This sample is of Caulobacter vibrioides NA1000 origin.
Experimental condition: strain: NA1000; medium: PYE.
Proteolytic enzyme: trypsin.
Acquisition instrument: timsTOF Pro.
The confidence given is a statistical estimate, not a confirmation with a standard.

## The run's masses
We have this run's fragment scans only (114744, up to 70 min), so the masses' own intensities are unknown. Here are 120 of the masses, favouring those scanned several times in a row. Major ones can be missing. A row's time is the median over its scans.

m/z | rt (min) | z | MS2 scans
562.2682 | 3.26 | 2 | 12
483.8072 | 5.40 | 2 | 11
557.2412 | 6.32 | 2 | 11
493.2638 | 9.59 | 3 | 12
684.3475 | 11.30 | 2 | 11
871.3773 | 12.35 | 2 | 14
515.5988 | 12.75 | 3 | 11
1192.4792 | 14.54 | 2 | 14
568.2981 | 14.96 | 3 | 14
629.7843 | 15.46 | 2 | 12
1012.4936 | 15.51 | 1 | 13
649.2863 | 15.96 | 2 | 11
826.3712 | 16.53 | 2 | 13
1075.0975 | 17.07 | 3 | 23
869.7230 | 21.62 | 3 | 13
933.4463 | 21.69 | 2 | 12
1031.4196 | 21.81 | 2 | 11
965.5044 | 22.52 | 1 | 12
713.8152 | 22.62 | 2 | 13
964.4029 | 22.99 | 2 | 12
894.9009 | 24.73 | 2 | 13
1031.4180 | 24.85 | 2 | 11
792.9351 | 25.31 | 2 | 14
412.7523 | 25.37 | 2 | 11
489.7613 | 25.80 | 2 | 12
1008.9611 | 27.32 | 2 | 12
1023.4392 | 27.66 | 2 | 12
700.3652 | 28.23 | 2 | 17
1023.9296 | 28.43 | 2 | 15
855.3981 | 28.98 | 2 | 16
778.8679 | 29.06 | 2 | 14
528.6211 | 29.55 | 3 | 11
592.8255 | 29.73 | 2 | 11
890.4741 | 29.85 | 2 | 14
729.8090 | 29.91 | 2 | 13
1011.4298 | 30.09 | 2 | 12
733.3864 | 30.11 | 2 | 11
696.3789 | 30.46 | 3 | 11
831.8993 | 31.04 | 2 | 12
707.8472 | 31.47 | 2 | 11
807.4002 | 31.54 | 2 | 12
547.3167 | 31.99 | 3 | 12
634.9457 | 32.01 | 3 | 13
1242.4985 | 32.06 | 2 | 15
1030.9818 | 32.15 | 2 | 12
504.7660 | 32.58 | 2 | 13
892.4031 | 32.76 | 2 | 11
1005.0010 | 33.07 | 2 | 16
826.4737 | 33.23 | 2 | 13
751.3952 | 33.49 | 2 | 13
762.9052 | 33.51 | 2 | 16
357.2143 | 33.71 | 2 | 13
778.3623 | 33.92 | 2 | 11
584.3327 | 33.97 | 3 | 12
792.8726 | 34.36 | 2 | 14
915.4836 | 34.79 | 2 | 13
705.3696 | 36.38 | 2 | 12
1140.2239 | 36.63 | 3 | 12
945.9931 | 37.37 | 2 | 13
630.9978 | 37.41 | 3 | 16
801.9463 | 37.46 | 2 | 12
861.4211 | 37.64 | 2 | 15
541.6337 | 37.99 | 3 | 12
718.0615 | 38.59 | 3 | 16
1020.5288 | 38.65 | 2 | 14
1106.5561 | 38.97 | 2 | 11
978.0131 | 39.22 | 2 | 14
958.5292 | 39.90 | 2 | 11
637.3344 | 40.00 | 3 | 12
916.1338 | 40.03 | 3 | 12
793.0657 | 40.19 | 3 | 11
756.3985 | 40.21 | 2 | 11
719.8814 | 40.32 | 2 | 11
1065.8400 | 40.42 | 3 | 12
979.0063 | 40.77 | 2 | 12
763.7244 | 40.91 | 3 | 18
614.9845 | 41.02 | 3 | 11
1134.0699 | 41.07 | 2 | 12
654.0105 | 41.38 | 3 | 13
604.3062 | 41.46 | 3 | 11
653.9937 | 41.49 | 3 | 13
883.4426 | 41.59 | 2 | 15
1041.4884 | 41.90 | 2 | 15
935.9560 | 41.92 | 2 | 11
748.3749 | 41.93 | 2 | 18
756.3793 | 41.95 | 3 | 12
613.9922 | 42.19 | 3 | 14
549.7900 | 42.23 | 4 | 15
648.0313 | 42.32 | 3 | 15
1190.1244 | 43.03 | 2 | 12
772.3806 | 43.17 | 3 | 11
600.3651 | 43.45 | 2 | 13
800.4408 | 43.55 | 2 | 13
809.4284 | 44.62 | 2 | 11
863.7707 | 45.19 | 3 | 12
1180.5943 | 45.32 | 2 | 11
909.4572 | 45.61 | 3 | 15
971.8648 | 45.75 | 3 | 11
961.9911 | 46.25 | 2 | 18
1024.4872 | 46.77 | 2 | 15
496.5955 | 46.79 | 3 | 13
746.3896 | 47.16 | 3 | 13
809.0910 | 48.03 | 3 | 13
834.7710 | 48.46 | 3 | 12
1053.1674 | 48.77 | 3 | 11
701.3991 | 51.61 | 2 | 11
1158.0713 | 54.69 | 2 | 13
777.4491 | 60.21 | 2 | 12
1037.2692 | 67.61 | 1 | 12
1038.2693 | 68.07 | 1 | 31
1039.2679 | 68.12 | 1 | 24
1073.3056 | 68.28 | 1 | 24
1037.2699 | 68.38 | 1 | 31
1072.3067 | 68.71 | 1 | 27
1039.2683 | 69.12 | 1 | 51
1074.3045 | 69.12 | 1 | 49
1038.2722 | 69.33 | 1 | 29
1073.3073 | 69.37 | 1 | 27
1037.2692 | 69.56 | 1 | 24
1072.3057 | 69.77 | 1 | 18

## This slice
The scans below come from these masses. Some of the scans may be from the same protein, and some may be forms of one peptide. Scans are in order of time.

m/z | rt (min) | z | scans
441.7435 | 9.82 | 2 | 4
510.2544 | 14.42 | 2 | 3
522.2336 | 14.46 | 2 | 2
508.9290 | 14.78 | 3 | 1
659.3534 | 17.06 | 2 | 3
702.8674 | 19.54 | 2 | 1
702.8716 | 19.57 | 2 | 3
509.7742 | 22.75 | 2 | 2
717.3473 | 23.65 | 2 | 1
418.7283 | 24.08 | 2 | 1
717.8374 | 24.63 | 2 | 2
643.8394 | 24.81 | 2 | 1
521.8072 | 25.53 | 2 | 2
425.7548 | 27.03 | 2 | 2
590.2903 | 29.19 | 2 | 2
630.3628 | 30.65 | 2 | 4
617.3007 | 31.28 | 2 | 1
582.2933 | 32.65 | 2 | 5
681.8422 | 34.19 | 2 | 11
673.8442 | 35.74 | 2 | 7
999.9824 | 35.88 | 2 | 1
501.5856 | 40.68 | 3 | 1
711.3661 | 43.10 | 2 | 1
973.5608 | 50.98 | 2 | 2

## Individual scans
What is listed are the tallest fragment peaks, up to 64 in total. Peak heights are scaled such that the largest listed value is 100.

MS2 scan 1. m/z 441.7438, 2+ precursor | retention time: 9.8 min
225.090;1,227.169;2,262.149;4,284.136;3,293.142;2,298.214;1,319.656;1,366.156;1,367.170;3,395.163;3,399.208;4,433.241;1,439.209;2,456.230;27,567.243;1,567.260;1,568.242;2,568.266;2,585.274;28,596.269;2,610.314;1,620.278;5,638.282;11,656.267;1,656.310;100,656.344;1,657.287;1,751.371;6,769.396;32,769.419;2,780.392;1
Suggested sequence: LLAEGHSR (99%)
From: YjgP/YjgQ family membrane permease (CCNA_01762, A0A0H3C867)
Peaks accounted for:
262.149  y2 +SR
399.208  y3 +H
456.230  y4 +G
585.274  y5 +E
293.142  y5++
656.310  y6 +A
769.396  y7 +L
298.214  b3 +LLA
439.209  y4-NH3
567.260  y5-H2O
568.242  y5-NH3
284.136  y5-H2O++
319.656  y6-H2O++
751.371  y7-H2O

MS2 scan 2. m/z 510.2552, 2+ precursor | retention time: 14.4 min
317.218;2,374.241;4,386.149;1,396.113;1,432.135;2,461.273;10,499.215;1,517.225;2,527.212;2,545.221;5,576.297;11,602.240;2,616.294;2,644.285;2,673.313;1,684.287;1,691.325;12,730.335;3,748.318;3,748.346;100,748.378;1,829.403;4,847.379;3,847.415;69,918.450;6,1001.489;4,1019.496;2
Suggested sequence: TAVGDDSGLGK (99%)
From: Nonspecific lipid-transfer protein (CCNA_02337, A0A0H3CBU0)
Peaks accounted for:
317.218  y3 +LGK
374.241  y4 +G
461.273  y5 +S
576.297  y6 +D
691.325  y7 +D
748.346  y8 +G
847.415  y9 +V
918.450  y10 +A
673.313  y7-H2O
730.335  y8-H2O
829.403  y9-H2O
1019.496  parent

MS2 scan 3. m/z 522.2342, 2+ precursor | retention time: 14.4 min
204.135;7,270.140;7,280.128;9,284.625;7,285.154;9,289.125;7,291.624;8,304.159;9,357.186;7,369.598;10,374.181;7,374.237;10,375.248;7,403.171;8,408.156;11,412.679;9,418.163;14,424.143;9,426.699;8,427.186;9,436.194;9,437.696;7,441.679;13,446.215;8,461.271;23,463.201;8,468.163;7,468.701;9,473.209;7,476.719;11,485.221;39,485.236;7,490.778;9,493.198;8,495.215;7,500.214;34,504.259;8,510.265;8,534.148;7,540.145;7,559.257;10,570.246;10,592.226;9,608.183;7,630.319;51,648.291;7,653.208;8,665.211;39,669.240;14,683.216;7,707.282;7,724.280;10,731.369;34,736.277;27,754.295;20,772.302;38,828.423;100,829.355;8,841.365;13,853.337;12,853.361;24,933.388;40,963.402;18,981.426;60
Against scan 2, the neutral mass is about 23.96 Da heavier. Recurring here: that scan's y4 and y5. Moved by the same mass: that scan's y8 to 772.302.
Suggested sequence: TAVGDDSGLGK and an aluminium ion in place of three protons (+23.958 Da), position not fixed by the fragments (90%)
From: Nonspecific lipid-transfer protein (CCNA_02337, A0A0H3CBU0)
Peaks accounted for:
204.135  y2 +GK
374.237  y4 +GL
461.271  y5 +S
772.302  y8 +GD(al)D
436.194  y9++ +V
468.163  b5
754.295  y8-H2O
853.361  y9-H2O
427.186  y9-H2O++
463.201  y10-NH3++

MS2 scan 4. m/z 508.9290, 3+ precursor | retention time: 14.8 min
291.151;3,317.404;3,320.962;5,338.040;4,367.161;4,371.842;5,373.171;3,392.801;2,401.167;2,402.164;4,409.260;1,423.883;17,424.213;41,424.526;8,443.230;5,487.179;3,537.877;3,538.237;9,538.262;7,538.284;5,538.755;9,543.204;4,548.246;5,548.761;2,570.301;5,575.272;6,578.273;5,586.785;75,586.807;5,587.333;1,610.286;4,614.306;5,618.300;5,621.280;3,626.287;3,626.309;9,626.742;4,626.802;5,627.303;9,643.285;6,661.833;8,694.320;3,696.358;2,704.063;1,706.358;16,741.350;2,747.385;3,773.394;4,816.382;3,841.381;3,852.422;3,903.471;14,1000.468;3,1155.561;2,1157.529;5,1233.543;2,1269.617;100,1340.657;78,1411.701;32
Suggested sequence: IAAPPGDATRPTSDR (99%)
From: Methyltransferase (CCNA_00227, A0A0H3C429)
Peaks accounted for:
575.272  y5
903.471  y8 +ATR
538.262  y10++ +GD
586.785  y11++ +P
1269.617  y12 +P
1340.657  y13 +A
1411.701  y14 +A
706.358  y14++
443.230  y8-H2O++
1000.468  y9-H2O
1155.561  y11-NH3
578.273  y11-NH3++
626.309  y12-H2O++
626.802  y12-NH3++
661.833  y13-H2O++
367.161  PPGD internal
401.167  PTSD internal

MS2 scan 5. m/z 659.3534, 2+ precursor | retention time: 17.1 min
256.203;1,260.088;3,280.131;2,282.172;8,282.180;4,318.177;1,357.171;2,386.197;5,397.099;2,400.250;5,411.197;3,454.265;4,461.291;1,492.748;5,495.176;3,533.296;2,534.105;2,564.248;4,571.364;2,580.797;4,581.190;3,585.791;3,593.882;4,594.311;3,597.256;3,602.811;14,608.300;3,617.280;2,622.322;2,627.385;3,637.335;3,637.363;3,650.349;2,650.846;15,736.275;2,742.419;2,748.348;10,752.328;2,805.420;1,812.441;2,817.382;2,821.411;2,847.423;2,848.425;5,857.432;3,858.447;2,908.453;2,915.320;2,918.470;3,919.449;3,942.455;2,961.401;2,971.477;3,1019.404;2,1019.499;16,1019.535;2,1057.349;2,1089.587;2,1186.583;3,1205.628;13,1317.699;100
Compared with scan 2, the neutral mass is about 298.20 Da heavier. The peaks in common include scan 2's y8, y9 and y10.
Suggested sequence: IK(cam)TAVGDDSGLGK (75%)
From: Nonspecific lipid-transfer protein (CCNA_02337, A0A0H3CBU0), if the peptide is right
Peaks accounted for:
748.348  y8
847.423  y9 +V
918.470  y10 +A
1019.499  y11 +T
602.811  y12++ +K(cam)
400.250  b3 +IK(cam)T
627.385  b6 +AVG
742.419  b7 +D
857.432  b8 +D
1186.583  y12-H2O
594.311  y12-NH3++
282.180  b2-NH3
454.265  b4-NH3
650.349  parent-H2O++
650.846  parent-NH3++
1317.699  parent
260.088  DSG internal

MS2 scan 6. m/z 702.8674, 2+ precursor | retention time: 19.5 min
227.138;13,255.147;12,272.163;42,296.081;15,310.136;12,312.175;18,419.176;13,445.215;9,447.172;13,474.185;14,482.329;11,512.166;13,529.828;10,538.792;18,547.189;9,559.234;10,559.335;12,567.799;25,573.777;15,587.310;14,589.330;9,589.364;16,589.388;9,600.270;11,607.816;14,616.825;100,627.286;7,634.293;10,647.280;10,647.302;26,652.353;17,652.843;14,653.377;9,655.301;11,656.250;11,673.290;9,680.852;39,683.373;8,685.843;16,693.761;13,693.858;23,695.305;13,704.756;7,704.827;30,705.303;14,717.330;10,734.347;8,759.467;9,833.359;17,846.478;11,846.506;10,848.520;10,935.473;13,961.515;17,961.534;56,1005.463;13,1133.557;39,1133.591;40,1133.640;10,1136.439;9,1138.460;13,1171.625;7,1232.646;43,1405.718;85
Against scan 2, this peptide measures about 385.22 Da heavier. Moved by the same mass: scan 2's y4 to 759.467 (y7 here), y5 to 846.506 (y8 here), y6 to 961.534 (y9 here), y8 to 1133.591 (y11 here), y9 to 1232.646 (y12 here).
Suggested sequence: TAVGDDSGLGK(cam)SLK (65%)
From: Nonspecific lipid-transfer protein (CCNA_02337, A0A0H3CBU0), if the peptide is right
Peaks accounted for:
589.364  y5
759.467  y7 +GL
846.506  y8 +S
961.534  y9 +D
538.792  y10++ +D
1133.591  y11 +G
1232.646  y12 +V
616.825  y12++
652.353  y13++ +A
272.163  b3 +TAV
559.234  b6 +GDD
607.816  y12-H2O++
693.858  parent-H2O++

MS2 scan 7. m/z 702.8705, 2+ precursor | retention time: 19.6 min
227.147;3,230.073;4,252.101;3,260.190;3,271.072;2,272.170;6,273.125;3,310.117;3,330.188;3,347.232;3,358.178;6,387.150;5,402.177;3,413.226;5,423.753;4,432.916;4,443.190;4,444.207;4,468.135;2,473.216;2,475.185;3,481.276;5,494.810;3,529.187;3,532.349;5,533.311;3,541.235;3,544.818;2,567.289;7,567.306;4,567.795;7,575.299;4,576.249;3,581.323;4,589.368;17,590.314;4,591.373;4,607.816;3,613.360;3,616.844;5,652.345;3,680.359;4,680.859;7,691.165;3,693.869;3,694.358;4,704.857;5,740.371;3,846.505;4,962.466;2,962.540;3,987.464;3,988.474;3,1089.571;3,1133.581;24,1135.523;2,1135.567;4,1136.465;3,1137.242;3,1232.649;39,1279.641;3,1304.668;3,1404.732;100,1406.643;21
Compared with scan 2, the neutral mass is about 385.23 Da heavier. Moved by the same mass: that scan's y5 to 846.505 (y8 here), y8 to 1133.581 (y11 here), y9 to 1232.649 (y12 here).
Suggested sequence: TAVGDDSGLGK(cam)SLK (85%)
From: Nonspecific lipid-transfer protein (CCNA_02337, A0A0H3CBU0)
Peaks accounted for:
347.232  y3 +SLK
532.349  y4 +K(cam)
589.368  y5 +G
846.505  y8 +SGL
423.753  y8++
481.276  y9++ +D
1133.581  y11 +GD
567.289  y11++
1232.649  y12 +V
652.345  y13++ +A
444.207  b5
607.816  y12-H2O++
541.235  b6-H2O
693.869  parent-H2O++
694.358  parent-NH3++
1404.732  parent
387.150  VGDD internal
567.795  y11++ M+1

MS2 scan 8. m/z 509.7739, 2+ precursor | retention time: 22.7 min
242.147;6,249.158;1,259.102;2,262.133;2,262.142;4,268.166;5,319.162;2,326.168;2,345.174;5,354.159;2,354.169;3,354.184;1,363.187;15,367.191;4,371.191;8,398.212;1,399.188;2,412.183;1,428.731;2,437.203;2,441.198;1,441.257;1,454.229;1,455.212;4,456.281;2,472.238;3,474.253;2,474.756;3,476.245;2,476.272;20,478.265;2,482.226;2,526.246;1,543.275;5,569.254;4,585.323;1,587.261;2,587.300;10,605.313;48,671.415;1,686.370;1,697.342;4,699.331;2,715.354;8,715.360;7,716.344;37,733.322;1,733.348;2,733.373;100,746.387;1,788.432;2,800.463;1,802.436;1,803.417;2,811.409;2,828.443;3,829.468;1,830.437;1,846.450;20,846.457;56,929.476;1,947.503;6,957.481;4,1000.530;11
Suggested sequence: ATIQELTDK (99%)
From: Nonspecific lipid-transfer protein (CCNA_02337, A0A0H3CBU0)
Peaks accounted for:
262.142  y2 +DK
363.187  y3 +T
476.272  y4 +L
605.313  y5 +E
733.373  y6 +Q
367.191  y6++
846.457  y7 +I
947.503  y8 +T
474.253  y8++
543.275  b5
345.174  y3-H2O
587.300  y5-H2O
715.360  y6-H2O
716.344  y6-NH3
828.443  y7-H2O
268.166  b3-H2O
526.246  b5-NH3
371.191  IQE internal
472.238  TIQE internal

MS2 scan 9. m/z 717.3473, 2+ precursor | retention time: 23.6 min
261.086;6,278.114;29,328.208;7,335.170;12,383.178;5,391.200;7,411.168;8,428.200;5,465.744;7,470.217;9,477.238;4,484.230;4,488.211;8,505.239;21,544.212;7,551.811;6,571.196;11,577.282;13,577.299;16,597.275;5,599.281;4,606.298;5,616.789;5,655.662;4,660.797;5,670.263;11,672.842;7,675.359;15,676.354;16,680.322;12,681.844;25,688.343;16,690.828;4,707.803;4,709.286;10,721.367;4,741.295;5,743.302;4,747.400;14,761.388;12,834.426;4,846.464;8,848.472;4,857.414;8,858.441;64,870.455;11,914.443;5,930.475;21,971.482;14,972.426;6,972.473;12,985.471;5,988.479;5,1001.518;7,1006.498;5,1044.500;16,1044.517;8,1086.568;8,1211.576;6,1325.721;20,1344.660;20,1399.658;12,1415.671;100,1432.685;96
Suggested sequence: QPAMC(cam)VAVTGTNGK (90%)
From: UDP-N-acetylmuramoyl-L-alanyl-D-glutamate--2,6-diaminopimelate ligase (murE, Q9A595)
Peaks accounted for:
577.299  y6
676.354  y7 +V
747.400  y8 +A
846.464  y9 +V
1006.498  y10 +C(cam)
428.200  b4
857.414  b8
988.479  y10-H2O
411.168  b4-NH3
571.196  b5-NH3
670.263  b6-NH3
741.295  b7-NH3

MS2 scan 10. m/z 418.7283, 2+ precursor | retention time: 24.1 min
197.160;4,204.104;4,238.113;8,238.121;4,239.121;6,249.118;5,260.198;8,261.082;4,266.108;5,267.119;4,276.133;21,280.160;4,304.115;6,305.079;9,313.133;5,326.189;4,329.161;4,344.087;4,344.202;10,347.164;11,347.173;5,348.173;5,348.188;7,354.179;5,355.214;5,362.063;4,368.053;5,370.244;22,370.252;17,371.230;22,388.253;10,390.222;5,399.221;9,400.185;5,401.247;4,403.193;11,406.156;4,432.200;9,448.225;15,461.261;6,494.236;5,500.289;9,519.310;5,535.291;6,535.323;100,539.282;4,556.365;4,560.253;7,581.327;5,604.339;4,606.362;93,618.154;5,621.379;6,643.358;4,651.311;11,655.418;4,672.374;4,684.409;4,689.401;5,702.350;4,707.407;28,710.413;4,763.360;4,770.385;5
Suggested sequence: ETAFQIK (99%)
From: YjgP/YjgQ family membrane permease (CCNA_01762, A0A0H3C867)
Peaks accounted for:
260.198  y2 +IK
388.253  y3 +Q
535.323  y4 +F
606.362  y5 +A
707.407  y6 +T
370.244  y3-H2O
371.230  y3-NH3
689.401  y6-H2O
276.133  FQ internal
347.173  AFQ internal

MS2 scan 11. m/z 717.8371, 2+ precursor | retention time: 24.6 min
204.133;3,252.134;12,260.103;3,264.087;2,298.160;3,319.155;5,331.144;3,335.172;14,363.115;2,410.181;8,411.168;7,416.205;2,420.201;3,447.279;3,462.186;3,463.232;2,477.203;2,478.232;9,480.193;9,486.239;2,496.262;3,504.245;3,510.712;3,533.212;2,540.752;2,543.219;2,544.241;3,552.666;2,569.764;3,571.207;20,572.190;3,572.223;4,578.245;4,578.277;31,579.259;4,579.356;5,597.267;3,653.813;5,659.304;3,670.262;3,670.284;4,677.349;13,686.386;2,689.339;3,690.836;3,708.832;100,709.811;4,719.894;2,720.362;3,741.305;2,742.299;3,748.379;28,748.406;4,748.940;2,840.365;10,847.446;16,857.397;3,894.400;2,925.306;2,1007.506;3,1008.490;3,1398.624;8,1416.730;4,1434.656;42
Relative to scan 9, this peptide measures about 0.98 Da heavier. Recurring here: scan 9's b8. Moved by the same mass: that scan's y6 to 578.277, y7 to 677.349, y8 to 748.379, y9 to 847.446.
Suggested sequence: QPAMC(cam)VAVTGTN(deam)GK (98%)
From: UDP-N-acetylmuramoyl-L-alanyl-D-glutamate--2,6-diaminopimelate ligase (murE, Q9A595)
Peaks accounted for:
204.133  y2 +GK
319.155  y3 +N(deam)
420.201  y4 +T
578.277  y6 +TG
677.349  y7 +V
748.379  y8 +A
847.446  y9 +V
504.245  y10++ +C(cam)
569.764  y11++ +M
653.813  y13++ +PA
857.397  b8
410.181  b4-H2O
411.168  b4-NH3
571.207  b5-NH3
670.262  b6-NH3
741.305  b7-NH3
840.365  b8-NH3
708.832  parent-H2O++
1434.656  parent
260.103  C(cam)V internal
331.144  C(cam)VA internal
363.115  AMC(cam) internal

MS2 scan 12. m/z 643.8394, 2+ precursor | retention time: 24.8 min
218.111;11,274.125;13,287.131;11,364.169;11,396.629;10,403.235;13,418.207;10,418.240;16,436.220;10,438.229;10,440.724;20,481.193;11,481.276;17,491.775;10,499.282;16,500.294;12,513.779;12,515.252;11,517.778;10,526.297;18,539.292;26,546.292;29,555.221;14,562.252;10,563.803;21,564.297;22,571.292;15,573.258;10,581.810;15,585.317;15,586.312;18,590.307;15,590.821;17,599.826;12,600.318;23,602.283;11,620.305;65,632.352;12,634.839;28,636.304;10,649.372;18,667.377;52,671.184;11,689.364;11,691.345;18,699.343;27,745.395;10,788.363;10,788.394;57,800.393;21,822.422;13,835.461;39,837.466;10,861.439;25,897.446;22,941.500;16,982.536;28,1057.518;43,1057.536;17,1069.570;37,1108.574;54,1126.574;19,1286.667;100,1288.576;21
Suggested sequence: TKPATPAPAFSGAA (99%)
From: YjgP/YjgQ family membrane permease (CCNA_01762, A0A0H3C867)
Peaks accounted for:
218.111  y3 +GAA
620.305  y7
691.345  y8 +A
788.394  y9 +P
1057.536  y12 +PAT
499.282  b5
667.377  b7 +PA
835.461  b9 +PA
418.240  b9++
982.536  b10 +F
491.775  b10++
1069.570  b11 +S
1126.574  b12 +G
563.803  b12++
287.131  y4-H2O
602.283  y7-H2O
481.276  b5-H2O
649.372  b7-H2O
1108.574  b12-H2O
590.307  b13-H2O++
634.839  parent-H2O++
1286.667  parent
571.292  PAPAFS internal

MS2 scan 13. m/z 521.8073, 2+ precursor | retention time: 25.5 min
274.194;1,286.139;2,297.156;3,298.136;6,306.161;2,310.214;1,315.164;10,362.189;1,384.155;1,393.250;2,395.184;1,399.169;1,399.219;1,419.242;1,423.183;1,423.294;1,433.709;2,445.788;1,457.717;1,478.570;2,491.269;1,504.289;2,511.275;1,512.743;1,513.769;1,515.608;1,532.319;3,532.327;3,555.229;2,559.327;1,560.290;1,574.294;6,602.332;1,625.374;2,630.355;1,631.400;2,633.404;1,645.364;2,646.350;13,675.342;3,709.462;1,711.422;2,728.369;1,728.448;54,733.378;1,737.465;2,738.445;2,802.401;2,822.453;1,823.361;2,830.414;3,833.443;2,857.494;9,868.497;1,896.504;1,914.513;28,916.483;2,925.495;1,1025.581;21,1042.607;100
Suggested sequence: KGEPVLIMR (99%)
From: YjgP/YjgQ family membrane permease (CCNA_01762, A0A0H3C867)
Peaks accounted for:
306.161  y2 +MR
419.242  y3 +I
532.327  y4 +L
631.400  y5 +V
728.448  y6 +P
857.494  y7 +E
914.513  y8 +G
315.164  b3 +KGE
737.465  b7
868.497  b8 +M
711.422  y6-NH3
896.504  y8-H2O
297.156  b3-H2O
298.136  b3-NH3
709.462  a7
1042.607  parent
310.214  PVL internal
423.294  PVLI internal

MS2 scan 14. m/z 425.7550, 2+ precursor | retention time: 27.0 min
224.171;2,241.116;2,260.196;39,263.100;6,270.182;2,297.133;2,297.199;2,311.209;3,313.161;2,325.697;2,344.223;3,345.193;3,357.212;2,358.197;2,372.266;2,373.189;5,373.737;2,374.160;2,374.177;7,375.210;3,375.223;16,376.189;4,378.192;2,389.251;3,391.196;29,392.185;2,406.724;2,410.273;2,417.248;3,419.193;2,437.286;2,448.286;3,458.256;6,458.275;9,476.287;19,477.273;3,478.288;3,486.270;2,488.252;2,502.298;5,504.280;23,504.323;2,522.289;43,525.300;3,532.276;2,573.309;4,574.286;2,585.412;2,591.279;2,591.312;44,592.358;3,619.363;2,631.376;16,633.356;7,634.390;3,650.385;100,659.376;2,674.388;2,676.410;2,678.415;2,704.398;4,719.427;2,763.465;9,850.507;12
Suggested sequence: SLKFDLK (99%)
From: Nonspecific lipid-transfer protein (CCNA_02337, A0A0H3CBU0)
Peaks accounted for:
260.196  y2 +LK
375.223  y3 +D
522.289  y4 +F
650.385  y5 +K
325.697  y5++
763.465  y6 +L
476.287  b4
591.312  b5 +D
704.398  b6 +L
357.212  y3-H2O
358.197  y3-NH3
504.280  y4-H2O
633.356  y5-NH3
311.209  b3-H2O
458.275  b4-H2O
573.309  b5-H2O
574.286  b5-NH3
263.100  FD internal
376.189  FDL internal
389.251  LKF internal
391.196  KFD internal

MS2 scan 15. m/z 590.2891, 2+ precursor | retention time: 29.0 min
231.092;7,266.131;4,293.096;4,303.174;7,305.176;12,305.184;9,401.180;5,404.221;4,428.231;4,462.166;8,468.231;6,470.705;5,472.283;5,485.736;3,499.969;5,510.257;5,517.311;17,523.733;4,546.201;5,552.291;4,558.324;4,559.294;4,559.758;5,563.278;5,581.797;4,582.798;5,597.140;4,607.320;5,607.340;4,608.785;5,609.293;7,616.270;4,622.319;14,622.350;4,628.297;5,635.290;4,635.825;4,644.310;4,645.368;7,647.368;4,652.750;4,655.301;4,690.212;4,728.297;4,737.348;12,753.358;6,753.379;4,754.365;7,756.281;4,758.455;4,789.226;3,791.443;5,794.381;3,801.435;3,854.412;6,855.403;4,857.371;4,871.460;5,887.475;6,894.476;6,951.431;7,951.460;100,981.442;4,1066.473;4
Suggested sequence: LDPTMAVM(ox)TGK (98%)
From: Nonspecific lipid-transfer protein (CCNA_02337, A0A0H3CBU0)
Peaks accounted for:
305.184  y3 +TGK
622.319  y6 +AVM(ox)
753.358  y7 +M
854.412  y8 +T
951.460  y9 +P
1066.473  y10 +D
558.324  y6-CH4SO
857.371  b8-H2O
401.180  PTMA internal

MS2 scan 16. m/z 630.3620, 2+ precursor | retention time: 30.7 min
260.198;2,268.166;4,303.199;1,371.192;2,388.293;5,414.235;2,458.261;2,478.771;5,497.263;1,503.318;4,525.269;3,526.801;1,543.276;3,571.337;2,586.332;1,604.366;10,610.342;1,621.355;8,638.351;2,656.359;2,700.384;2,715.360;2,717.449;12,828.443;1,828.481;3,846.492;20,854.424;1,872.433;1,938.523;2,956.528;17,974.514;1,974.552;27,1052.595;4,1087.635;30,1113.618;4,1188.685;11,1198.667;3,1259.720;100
Relative to scan 8, this peptide measures about 241.18 Da heavier. Shared peaks include scan 8's b5. Shifted by that mass: that scan's y2 to 503.318 (y4 here), y3 to 604.366 (y5 here), y4 to 717.449 (y6 here), y5 to 846.492 (y7 here), y6 to 974.552 (y8 here).
Suggested sequence: ATIQELTDKIK (99%)
From: Nonspecific lipid-transfer protein (CCNA_02337, A0A0H3CBU0)
Peaks accounted for:
260.198  y2 +IK
388.293  y3 +K
503.318  y4 +D
604.366  y5 +T
717.449  y6 +L
846.492  y7 +E
974.552  y8 +Q
1087.635  y9 +I
1188.685  y10 +T
414.235  b4
543.276  b5 +E
656.359  b6 +L
872.433  b8 +TD
1113.618  b10 +KI
828.481  y7-H2O
478.771  y8-H2O++
586.332  y10-NH3++
268.166  b3-H2O
525.269  b5-H2O
638.351  b6-H2O
854.424  b8-H2O
621.355  parent-H2O++
1259.720  parent
371.192  IQE internal
458.261  LTDK internal

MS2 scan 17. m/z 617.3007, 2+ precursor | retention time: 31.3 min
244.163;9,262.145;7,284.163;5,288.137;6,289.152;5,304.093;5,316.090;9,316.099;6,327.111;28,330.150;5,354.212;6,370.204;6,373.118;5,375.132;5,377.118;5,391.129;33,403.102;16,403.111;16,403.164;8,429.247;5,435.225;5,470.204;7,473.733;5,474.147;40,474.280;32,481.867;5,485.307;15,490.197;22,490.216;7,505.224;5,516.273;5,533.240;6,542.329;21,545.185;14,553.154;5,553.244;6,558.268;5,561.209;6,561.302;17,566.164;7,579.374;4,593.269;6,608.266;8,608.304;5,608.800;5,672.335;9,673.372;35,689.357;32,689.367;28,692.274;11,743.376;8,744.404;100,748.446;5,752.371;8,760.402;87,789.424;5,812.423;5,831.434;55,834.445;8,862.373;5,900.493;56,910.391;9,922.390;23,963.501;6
Suggested sequence: SDMGVAMGLQPK (99%)
From: Nonspecific lipid-transfer protein (CCNA_02337, A0A0H3CBU0)
Peaks accounted for:
244.163  y2 +PK
485.307  y4 +LQ
542.329  y5 +G
673.372  y6 +M
744.404  y7 +A
900.493  y9 +GV
516.273  y10++ +M
391.129  b4
490.197  b5 +V
692.274  b7 +AM
862.373  b9 +GL
354.212  y3-H2O
316.099  b3-H2O
373.118  b4-H2O
608.304  parent-H2O++
608.800  parent-NH3++
288.137  MGV internal
403.164  DMGV internal

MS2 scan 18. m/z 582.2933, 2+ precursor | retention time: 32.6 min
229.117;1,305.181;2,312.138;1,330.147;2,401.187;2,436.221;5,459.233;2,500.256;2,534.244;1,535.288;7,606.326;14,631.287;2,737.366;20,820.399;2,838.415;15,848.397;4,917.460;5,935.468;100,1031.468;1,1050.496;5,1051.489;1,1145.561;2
Against scan 15, the neutral mass is about 15.99 Da lighter. Recurring here: that scan's y3. Shifted by that mass: that scan's y6 to 606.326, y7 to 737.366, y8 to 838.415, y9 to 935.468, y10 to 1050.496.
Suggested sequence: LDPTMAVMTGK (99%)
From: Nonspecific lipid-transfer protein (CCNA_02337, A0A0H3CBU0)
Peaks accounted for:
305.181  y3 +TGK
436.221  y4 +M
535.288  y5 +V
606.326  y6 +A
737.366  y7 +M
838.415  y8 +T
935.468  y9 +P
1050.496  y10 +D
229.117  b2 +LD
820.399  y8-H2O
917.460  y9-H2O
459.233  y9-H2O++
312.138  PTM-H2O internal
330.147  PTM internal
401.187  PTMA internal
500.256  PTMAV internal

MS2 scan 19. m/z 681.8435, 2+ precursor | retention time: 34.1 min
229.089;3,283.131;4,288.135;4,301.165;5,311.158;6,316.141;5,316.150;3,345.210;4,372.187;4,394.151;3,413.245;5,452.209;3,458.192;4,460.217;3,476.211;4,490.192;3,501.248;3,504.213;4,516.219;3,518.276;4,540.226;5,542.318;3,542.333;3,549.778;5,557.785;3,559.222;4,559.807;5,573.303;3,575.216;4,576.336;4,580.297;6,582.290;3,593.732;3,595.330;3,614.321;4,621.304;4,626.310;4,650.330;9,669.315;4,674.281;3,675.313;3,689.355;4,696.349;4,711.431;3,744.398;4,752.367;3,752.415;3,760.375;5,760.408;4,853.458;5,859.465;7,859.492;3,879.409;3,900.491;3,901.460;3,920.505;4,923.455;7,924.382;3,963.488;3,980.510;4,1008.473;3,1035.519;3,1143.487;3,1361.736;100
Suggested sequence: LSDMGVAM(ox)GLQPK (90%)
From: Nonspecific lipid-transfer protein (CCNA_02337, A0A0H3CBU0)
Peaks accounted for:
542.333  y5
689.355  y6 +M(ox)
760.408  y7 +A
859.465  y8 +V
316.150  b3 +LSD
504.213  b5 +MG
372.187  y7-NH3++

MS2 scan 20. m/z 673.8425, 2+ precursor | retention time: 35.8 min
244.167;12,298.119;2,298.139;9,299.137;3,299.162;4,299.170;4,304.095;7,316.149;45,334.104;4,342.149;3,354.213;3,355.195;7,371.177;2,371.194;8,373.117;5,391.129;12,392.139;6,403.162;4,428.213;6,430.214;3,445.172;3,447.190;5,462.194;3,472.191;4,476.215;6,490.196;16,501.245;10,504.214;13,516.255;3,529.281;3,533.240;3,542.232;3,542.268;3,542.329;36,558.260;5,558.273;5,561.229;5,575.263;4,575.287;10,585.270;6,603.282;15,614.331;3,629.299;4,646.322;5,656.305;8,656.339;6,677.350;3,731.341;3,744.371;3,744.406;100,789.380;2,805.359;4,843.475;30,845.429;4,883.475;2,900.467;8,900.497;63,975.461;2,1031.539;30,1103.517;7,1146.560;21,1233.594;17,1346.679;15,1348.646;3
Against scan 19, the neutral mass is about 16.00 Da lighter. The peaks in common include that scan's b3, b5 and y5. Shifted by that mass: that scan's y7 to 744.406, y8 to 843.475.
Suggested sequence: LSDMGVAMGLQPK (99%)
From: Nonspecific lipid-transfer protein (CCNA_02337, A0A0H3CBU0)
Peaks accounted for:
244.167  y2 +PK
542.329  y5 +GLQ
744.406  y7 +AM
843.475  y8 +V
900.497  y9 +G
1031.539  y10 +M
1146.560  y11 +D
1233.594  y12 +S
316.149  b3 +LSD
447.190  b4 +M
504.214  b5 +G
603.282  b6 +V
805.359  b8 +AM
975.461  b10 +GL
1103.517  b11 +Q
354.213  y3-H2O
355.195  y3-NH3
656.339  y6-NH3
883.475  y9-NH3
298.139  b3-H2O
585.270  b6-H2O
656.305  b7-H2O
476.215  a5
575.287  a6
1346.679  parent
299.170  GLQ internal
304.095  DMG internal
334.104  SDM internal
391.129  SDMG internal
403.162  DMGV internal
430.214  MGLQ internal

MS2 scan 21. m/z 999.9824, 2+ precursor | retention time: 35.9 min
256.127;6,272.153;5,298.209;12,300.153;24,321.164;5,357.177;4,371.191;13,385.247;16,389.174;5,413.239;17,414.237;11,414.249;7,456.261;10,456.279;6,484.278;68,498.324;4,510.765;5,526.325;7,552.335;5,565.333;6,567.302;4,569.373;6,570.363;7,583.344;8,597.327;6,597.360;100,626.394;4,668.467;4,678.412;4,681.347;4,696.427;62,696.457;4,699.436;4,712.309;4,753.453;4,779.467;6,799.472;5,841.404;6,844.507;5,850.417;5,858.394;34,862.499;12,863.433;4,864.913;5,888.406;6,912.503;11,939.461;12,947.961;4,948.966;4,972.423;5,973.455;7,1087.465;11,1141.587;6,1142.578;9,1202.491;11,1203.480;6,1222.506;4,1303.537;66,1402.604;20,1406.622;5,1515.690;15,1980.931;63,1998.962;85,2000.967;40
Suggested sequence: LADIAIVTDDNPRSEDPAS (99%)
From: UDP-N-acetylmuramoyl-L-alanyl-D-glutamate--2,6-diaminopimelate ligase (murE, Q9A595)
Peaks accounted for:
858.394  y8
972.423  y9 +N
1087.465  y10 +D
1202.491  y11 +D
1303.537  y12 +T
1402.604  y13 +V
1515.690  y14 +I
850.417  y16++ +IA
300.153  b3 +LAD
413.239  b4 +I
484.278  b5 +A
597.360  b6 +I
696.427  b7 +V
912.503  b9 +TD
1141.587  b11 +DN
256.127  y3-H2O
841.404  y16-H2O++
678.412  b7-H2O
779.467  b8-H2O
385.247  a4
456.279  a5
1998.962  parent
371.191  ADIA internal

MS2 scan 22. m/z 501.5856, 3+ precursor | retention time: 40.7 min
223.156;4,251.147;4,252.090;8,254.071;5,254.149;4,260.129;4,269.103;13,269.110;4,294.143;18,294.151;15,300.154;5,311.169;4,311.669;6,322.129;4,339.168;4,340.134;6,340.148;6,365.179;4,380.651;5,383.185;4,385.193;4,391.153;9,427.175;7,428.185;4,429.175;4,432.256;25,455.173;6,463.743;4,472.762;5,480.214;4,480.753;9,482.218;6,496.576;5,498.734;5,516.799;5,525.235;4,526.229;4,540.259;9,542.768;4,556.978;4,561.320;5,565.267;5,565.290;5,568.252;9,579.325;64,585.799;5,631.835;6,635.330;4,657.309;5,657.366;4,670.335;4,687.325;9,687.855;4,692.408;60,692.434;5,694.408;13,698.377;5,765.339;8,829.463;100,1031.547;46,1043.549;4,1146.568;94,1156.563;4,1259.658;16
Suggested sequence: ENIDAMHLFGVTR (99%)
From: Methyltransferase (CCNA_00227, A0A0H3C429)
Peaks accounted for:
432.256  y4
579.325  y5 +F
692.408  y6 +L
829.463  y7 +H
480.753  y8++ +M
1031.547  y9 +A
1146.568  y10 +D
1259.658  y11 +I
561.320  y5-H2O
565.267  y10-NH3++
339.168  b3-H2O
340.148  b3-NH3
455.173  b4-NH3
525.235  b5-H2O
300.154  IDA internal

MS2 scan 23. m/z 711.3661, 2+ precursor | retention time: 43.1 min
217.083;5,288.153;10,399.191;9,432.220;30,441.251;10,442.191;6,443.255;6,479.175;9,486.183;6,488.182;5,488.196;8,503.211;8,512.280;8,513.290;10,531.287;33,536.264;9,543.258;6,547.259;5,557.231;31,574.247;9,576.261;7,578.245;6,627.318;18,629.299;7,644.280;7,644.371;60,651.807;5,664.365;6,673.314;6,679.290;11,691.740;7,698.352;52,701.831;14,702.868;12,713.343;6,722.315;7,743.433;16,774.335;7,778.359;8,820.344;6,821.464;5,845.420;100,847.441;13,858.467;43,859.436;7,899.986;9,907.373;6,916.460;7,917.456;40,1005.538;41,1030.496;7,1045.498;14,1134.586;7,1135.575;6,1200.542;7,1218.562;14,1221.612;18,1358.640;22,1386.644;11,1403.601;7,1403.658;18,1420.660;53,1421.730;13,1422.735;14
Suggested sequence: SLSEFDVLVEQR (99%)
From: YjgP/YjgQ family membrane permease (CCNA_01762, A0A0H3C867)
Peaks accounted for:
432.220  y3 +EQR
531.287  y4 +V
644.371  y5 +L
743.433  y6 +V
858.467  y7 +D
1005.538  y8 +F
1134.586  y9 +E
1221.612  y10 +S
288.153  b3 +SLS
679.290  b6 +EFD
778.359  b7 +V
399.191  b4-H2O
1421.730  parent
479.175  SEFD internal
1422.735  parent M+1
Likely also present: TTGDQAFADAFFK, 2+, precursor 709.83. Ions: y3 441.251, b5 503.211, b6 574.247, y6 698.352, y7 845.420, b9 907.373

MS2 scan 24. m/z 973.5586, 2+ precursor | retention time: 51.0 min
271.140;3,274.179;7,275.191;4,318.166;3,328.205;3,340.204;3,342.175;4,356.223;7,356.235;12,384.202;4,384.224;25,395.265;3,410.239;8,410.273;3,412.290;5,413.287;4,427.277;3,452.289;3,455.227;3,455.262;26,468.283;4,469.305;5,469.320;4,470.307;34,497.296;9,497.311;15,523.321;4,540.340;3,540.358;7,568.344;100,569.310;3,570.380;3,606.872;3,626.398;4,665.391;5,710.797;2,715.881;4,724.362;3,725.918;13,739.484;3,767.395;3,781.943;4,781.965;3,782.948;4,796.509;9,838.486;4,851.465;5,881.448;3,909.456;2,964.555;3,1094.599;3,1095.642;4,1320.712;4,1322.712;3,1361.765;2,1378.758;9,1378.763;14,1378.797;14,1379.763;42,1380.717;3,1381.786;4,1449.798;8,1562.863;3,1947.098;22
Suggested sequence: GAAAILAPEGGLEGLGVPVVR (99%)
From: UDP-N-acetylmuramoyl-L-alanyl-D-glutamate--2,6-diaminopimelate ligase (murE, Q9A595)
Peaks accounted for:
470.307  y4
626.398  y6 +GV
739.484  y7 +L
796.509  y8 +G
1095.642  y11 +GLE
1378.763  y14 +PEG
1449.798  y15 +A
1562.863  y16 +L
781.943  y16++
838.486  y17++ +I
271.140  b4
384.224  b5 +I
497.311  b6 +L
568.344  b7 +A
665.391  b8 +P
851.465  b10 +EG
1320.712  b15
356.235  y3-NH3
1361.765  y14-NH3
964.555  parent-H2O++
395.265  ILAP internal

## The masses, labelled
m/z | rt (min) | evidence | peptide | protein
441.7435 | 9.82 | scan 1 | LLAEGHSR | YjgP/YjgQ family membrane permease (A0A0H3C867)
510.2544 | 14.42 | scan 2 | TAVGDDSGLGK | Nonspecific lipid-transfer protein (A0A0H3CBU0)
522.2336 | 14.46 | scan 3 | TAVGDDSGLGK and an aluminium ion in place of three protons (+23.958 Da), position not fixed by the fragments | Nonspecific lipid-transfer protein (A0A0H3CBU0)
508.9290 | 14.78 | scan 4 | IAAPPGDATRPTSDR | Methyltransferase (A0A0H3C429)
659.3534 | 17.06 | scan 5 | IK(cam)TAVGDDSGLGK (uncertain) | Nonspecific lipid-transfer protein (A0A0H3CBU0), if the peptide is right
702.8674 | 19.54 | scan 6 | TAVGDDSGLGK(cam)SLK (uncertain) | Nonspecific lipid-transfer protein (A0A0H3CBU0), if the peptide is right
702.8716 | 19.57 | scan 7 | TAVGDDSGLGK(cam)SLK | Nonspecific lipid-transfer protein (A0A0H3CBU0)
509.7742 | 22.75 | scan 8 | ATIQELTDK | Nonspecific lipid-transfer protein (A0A0H3CBU0)
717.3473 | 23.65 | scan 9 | QPAMC(cam)VAVTGTNGK | murE
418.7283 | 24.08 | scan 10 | ETAFQIK | YjgP/YjgQ family membrane permease (A0A0H3C867)
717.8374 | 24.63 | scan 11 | QPAMC(cam)VAVTGTN(deam)GK | murE
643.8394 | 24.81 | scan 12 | TKPATPAPAFSGAA | YjgP/YjgQ family membrane permease (A0A0H3C867)
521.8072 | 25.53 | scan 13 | KGEPVLIMR | YjgP/YjgQ family membrane permease (A0A0H3C867)
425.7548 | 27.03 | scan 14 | SLKFDLK | Nonspecific lipid-transfer protein (A0A0H3CBU0)
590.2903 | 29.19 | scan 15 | LDPTMAVM(ox)TGK | Nonspecific lipid-transfer protein (A0A0H3CBU0)
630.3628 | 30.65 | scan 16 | ATIQELTDKIK | Nonspecific lipid-transfer protein (A0A0H3CBU0)
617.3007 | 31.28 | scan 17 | SDMGVAMGLQPK | Nonspecific lipid-transfer protein (A0A0H3CBU0)
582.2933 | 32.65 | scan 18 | LDPTMAVMTGK | Nonspecific lipid-transfer protein (A0A0H3CBU0)
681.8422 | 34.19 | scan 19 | LSDMGVAM(ox)GLQPK | Nonspecific lipid-transfer protein (A0A0H3CBU0)
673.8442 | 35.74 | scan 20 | LSDMGVAMGLQPK | Nonspecific lipid-transfer protein (A0A0H3CBU0)
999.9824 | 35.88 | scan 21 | LADIAIVTDDNPRSEDPAS | murE
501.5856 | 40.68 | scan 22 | ENIDAMHLFGVTR | Methyltransferase (A0A0H3C429)
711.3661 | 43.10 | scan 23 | SLSEFDVLVEQR | YjgP/YjgQ family membrane permease (A0A0H3C867)
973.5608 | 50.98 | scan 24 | GAAAILAPEGGLEGLGVPVVR | murE

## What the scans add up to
- Scans 1, 10, 12, 13 and 23: 5 peptides of YjgP/YjgQ family membrane permease (CCNA_01762, A0A0H3C867). These scans cover residues 32-43, 131-137, 198-206, 270-277 and 366-379 of its 379 residues.
- Scans 2, 3, 7, 8, 14, 15, 16, 17, 18, 19 and 20: 8 peptides of Nonspecific lipid-transfer protein (CCNA_02337, A0A0H3CBU0). These scans cover residues 2-30, 68-78 and 81-93 of its 102 residues. Scans 5 and 6 may belong here too.
- Scans 4 and 22: 2 peptides of Methyltransferase (CCNA_00227, A0A0H3C429). These scans cover residues 13-27 and 87-99 of its 188 residues.
- Scans 9, 11, 21 and 24: 3 peptides of UDP-N-acetylmuramoyl-L-alanyl-D-glutamate--2,6-diaminopimelate ligase (murE, Q9A595). These scans cover residues 56-76, 95-108 and 398-416 of its 486 residues.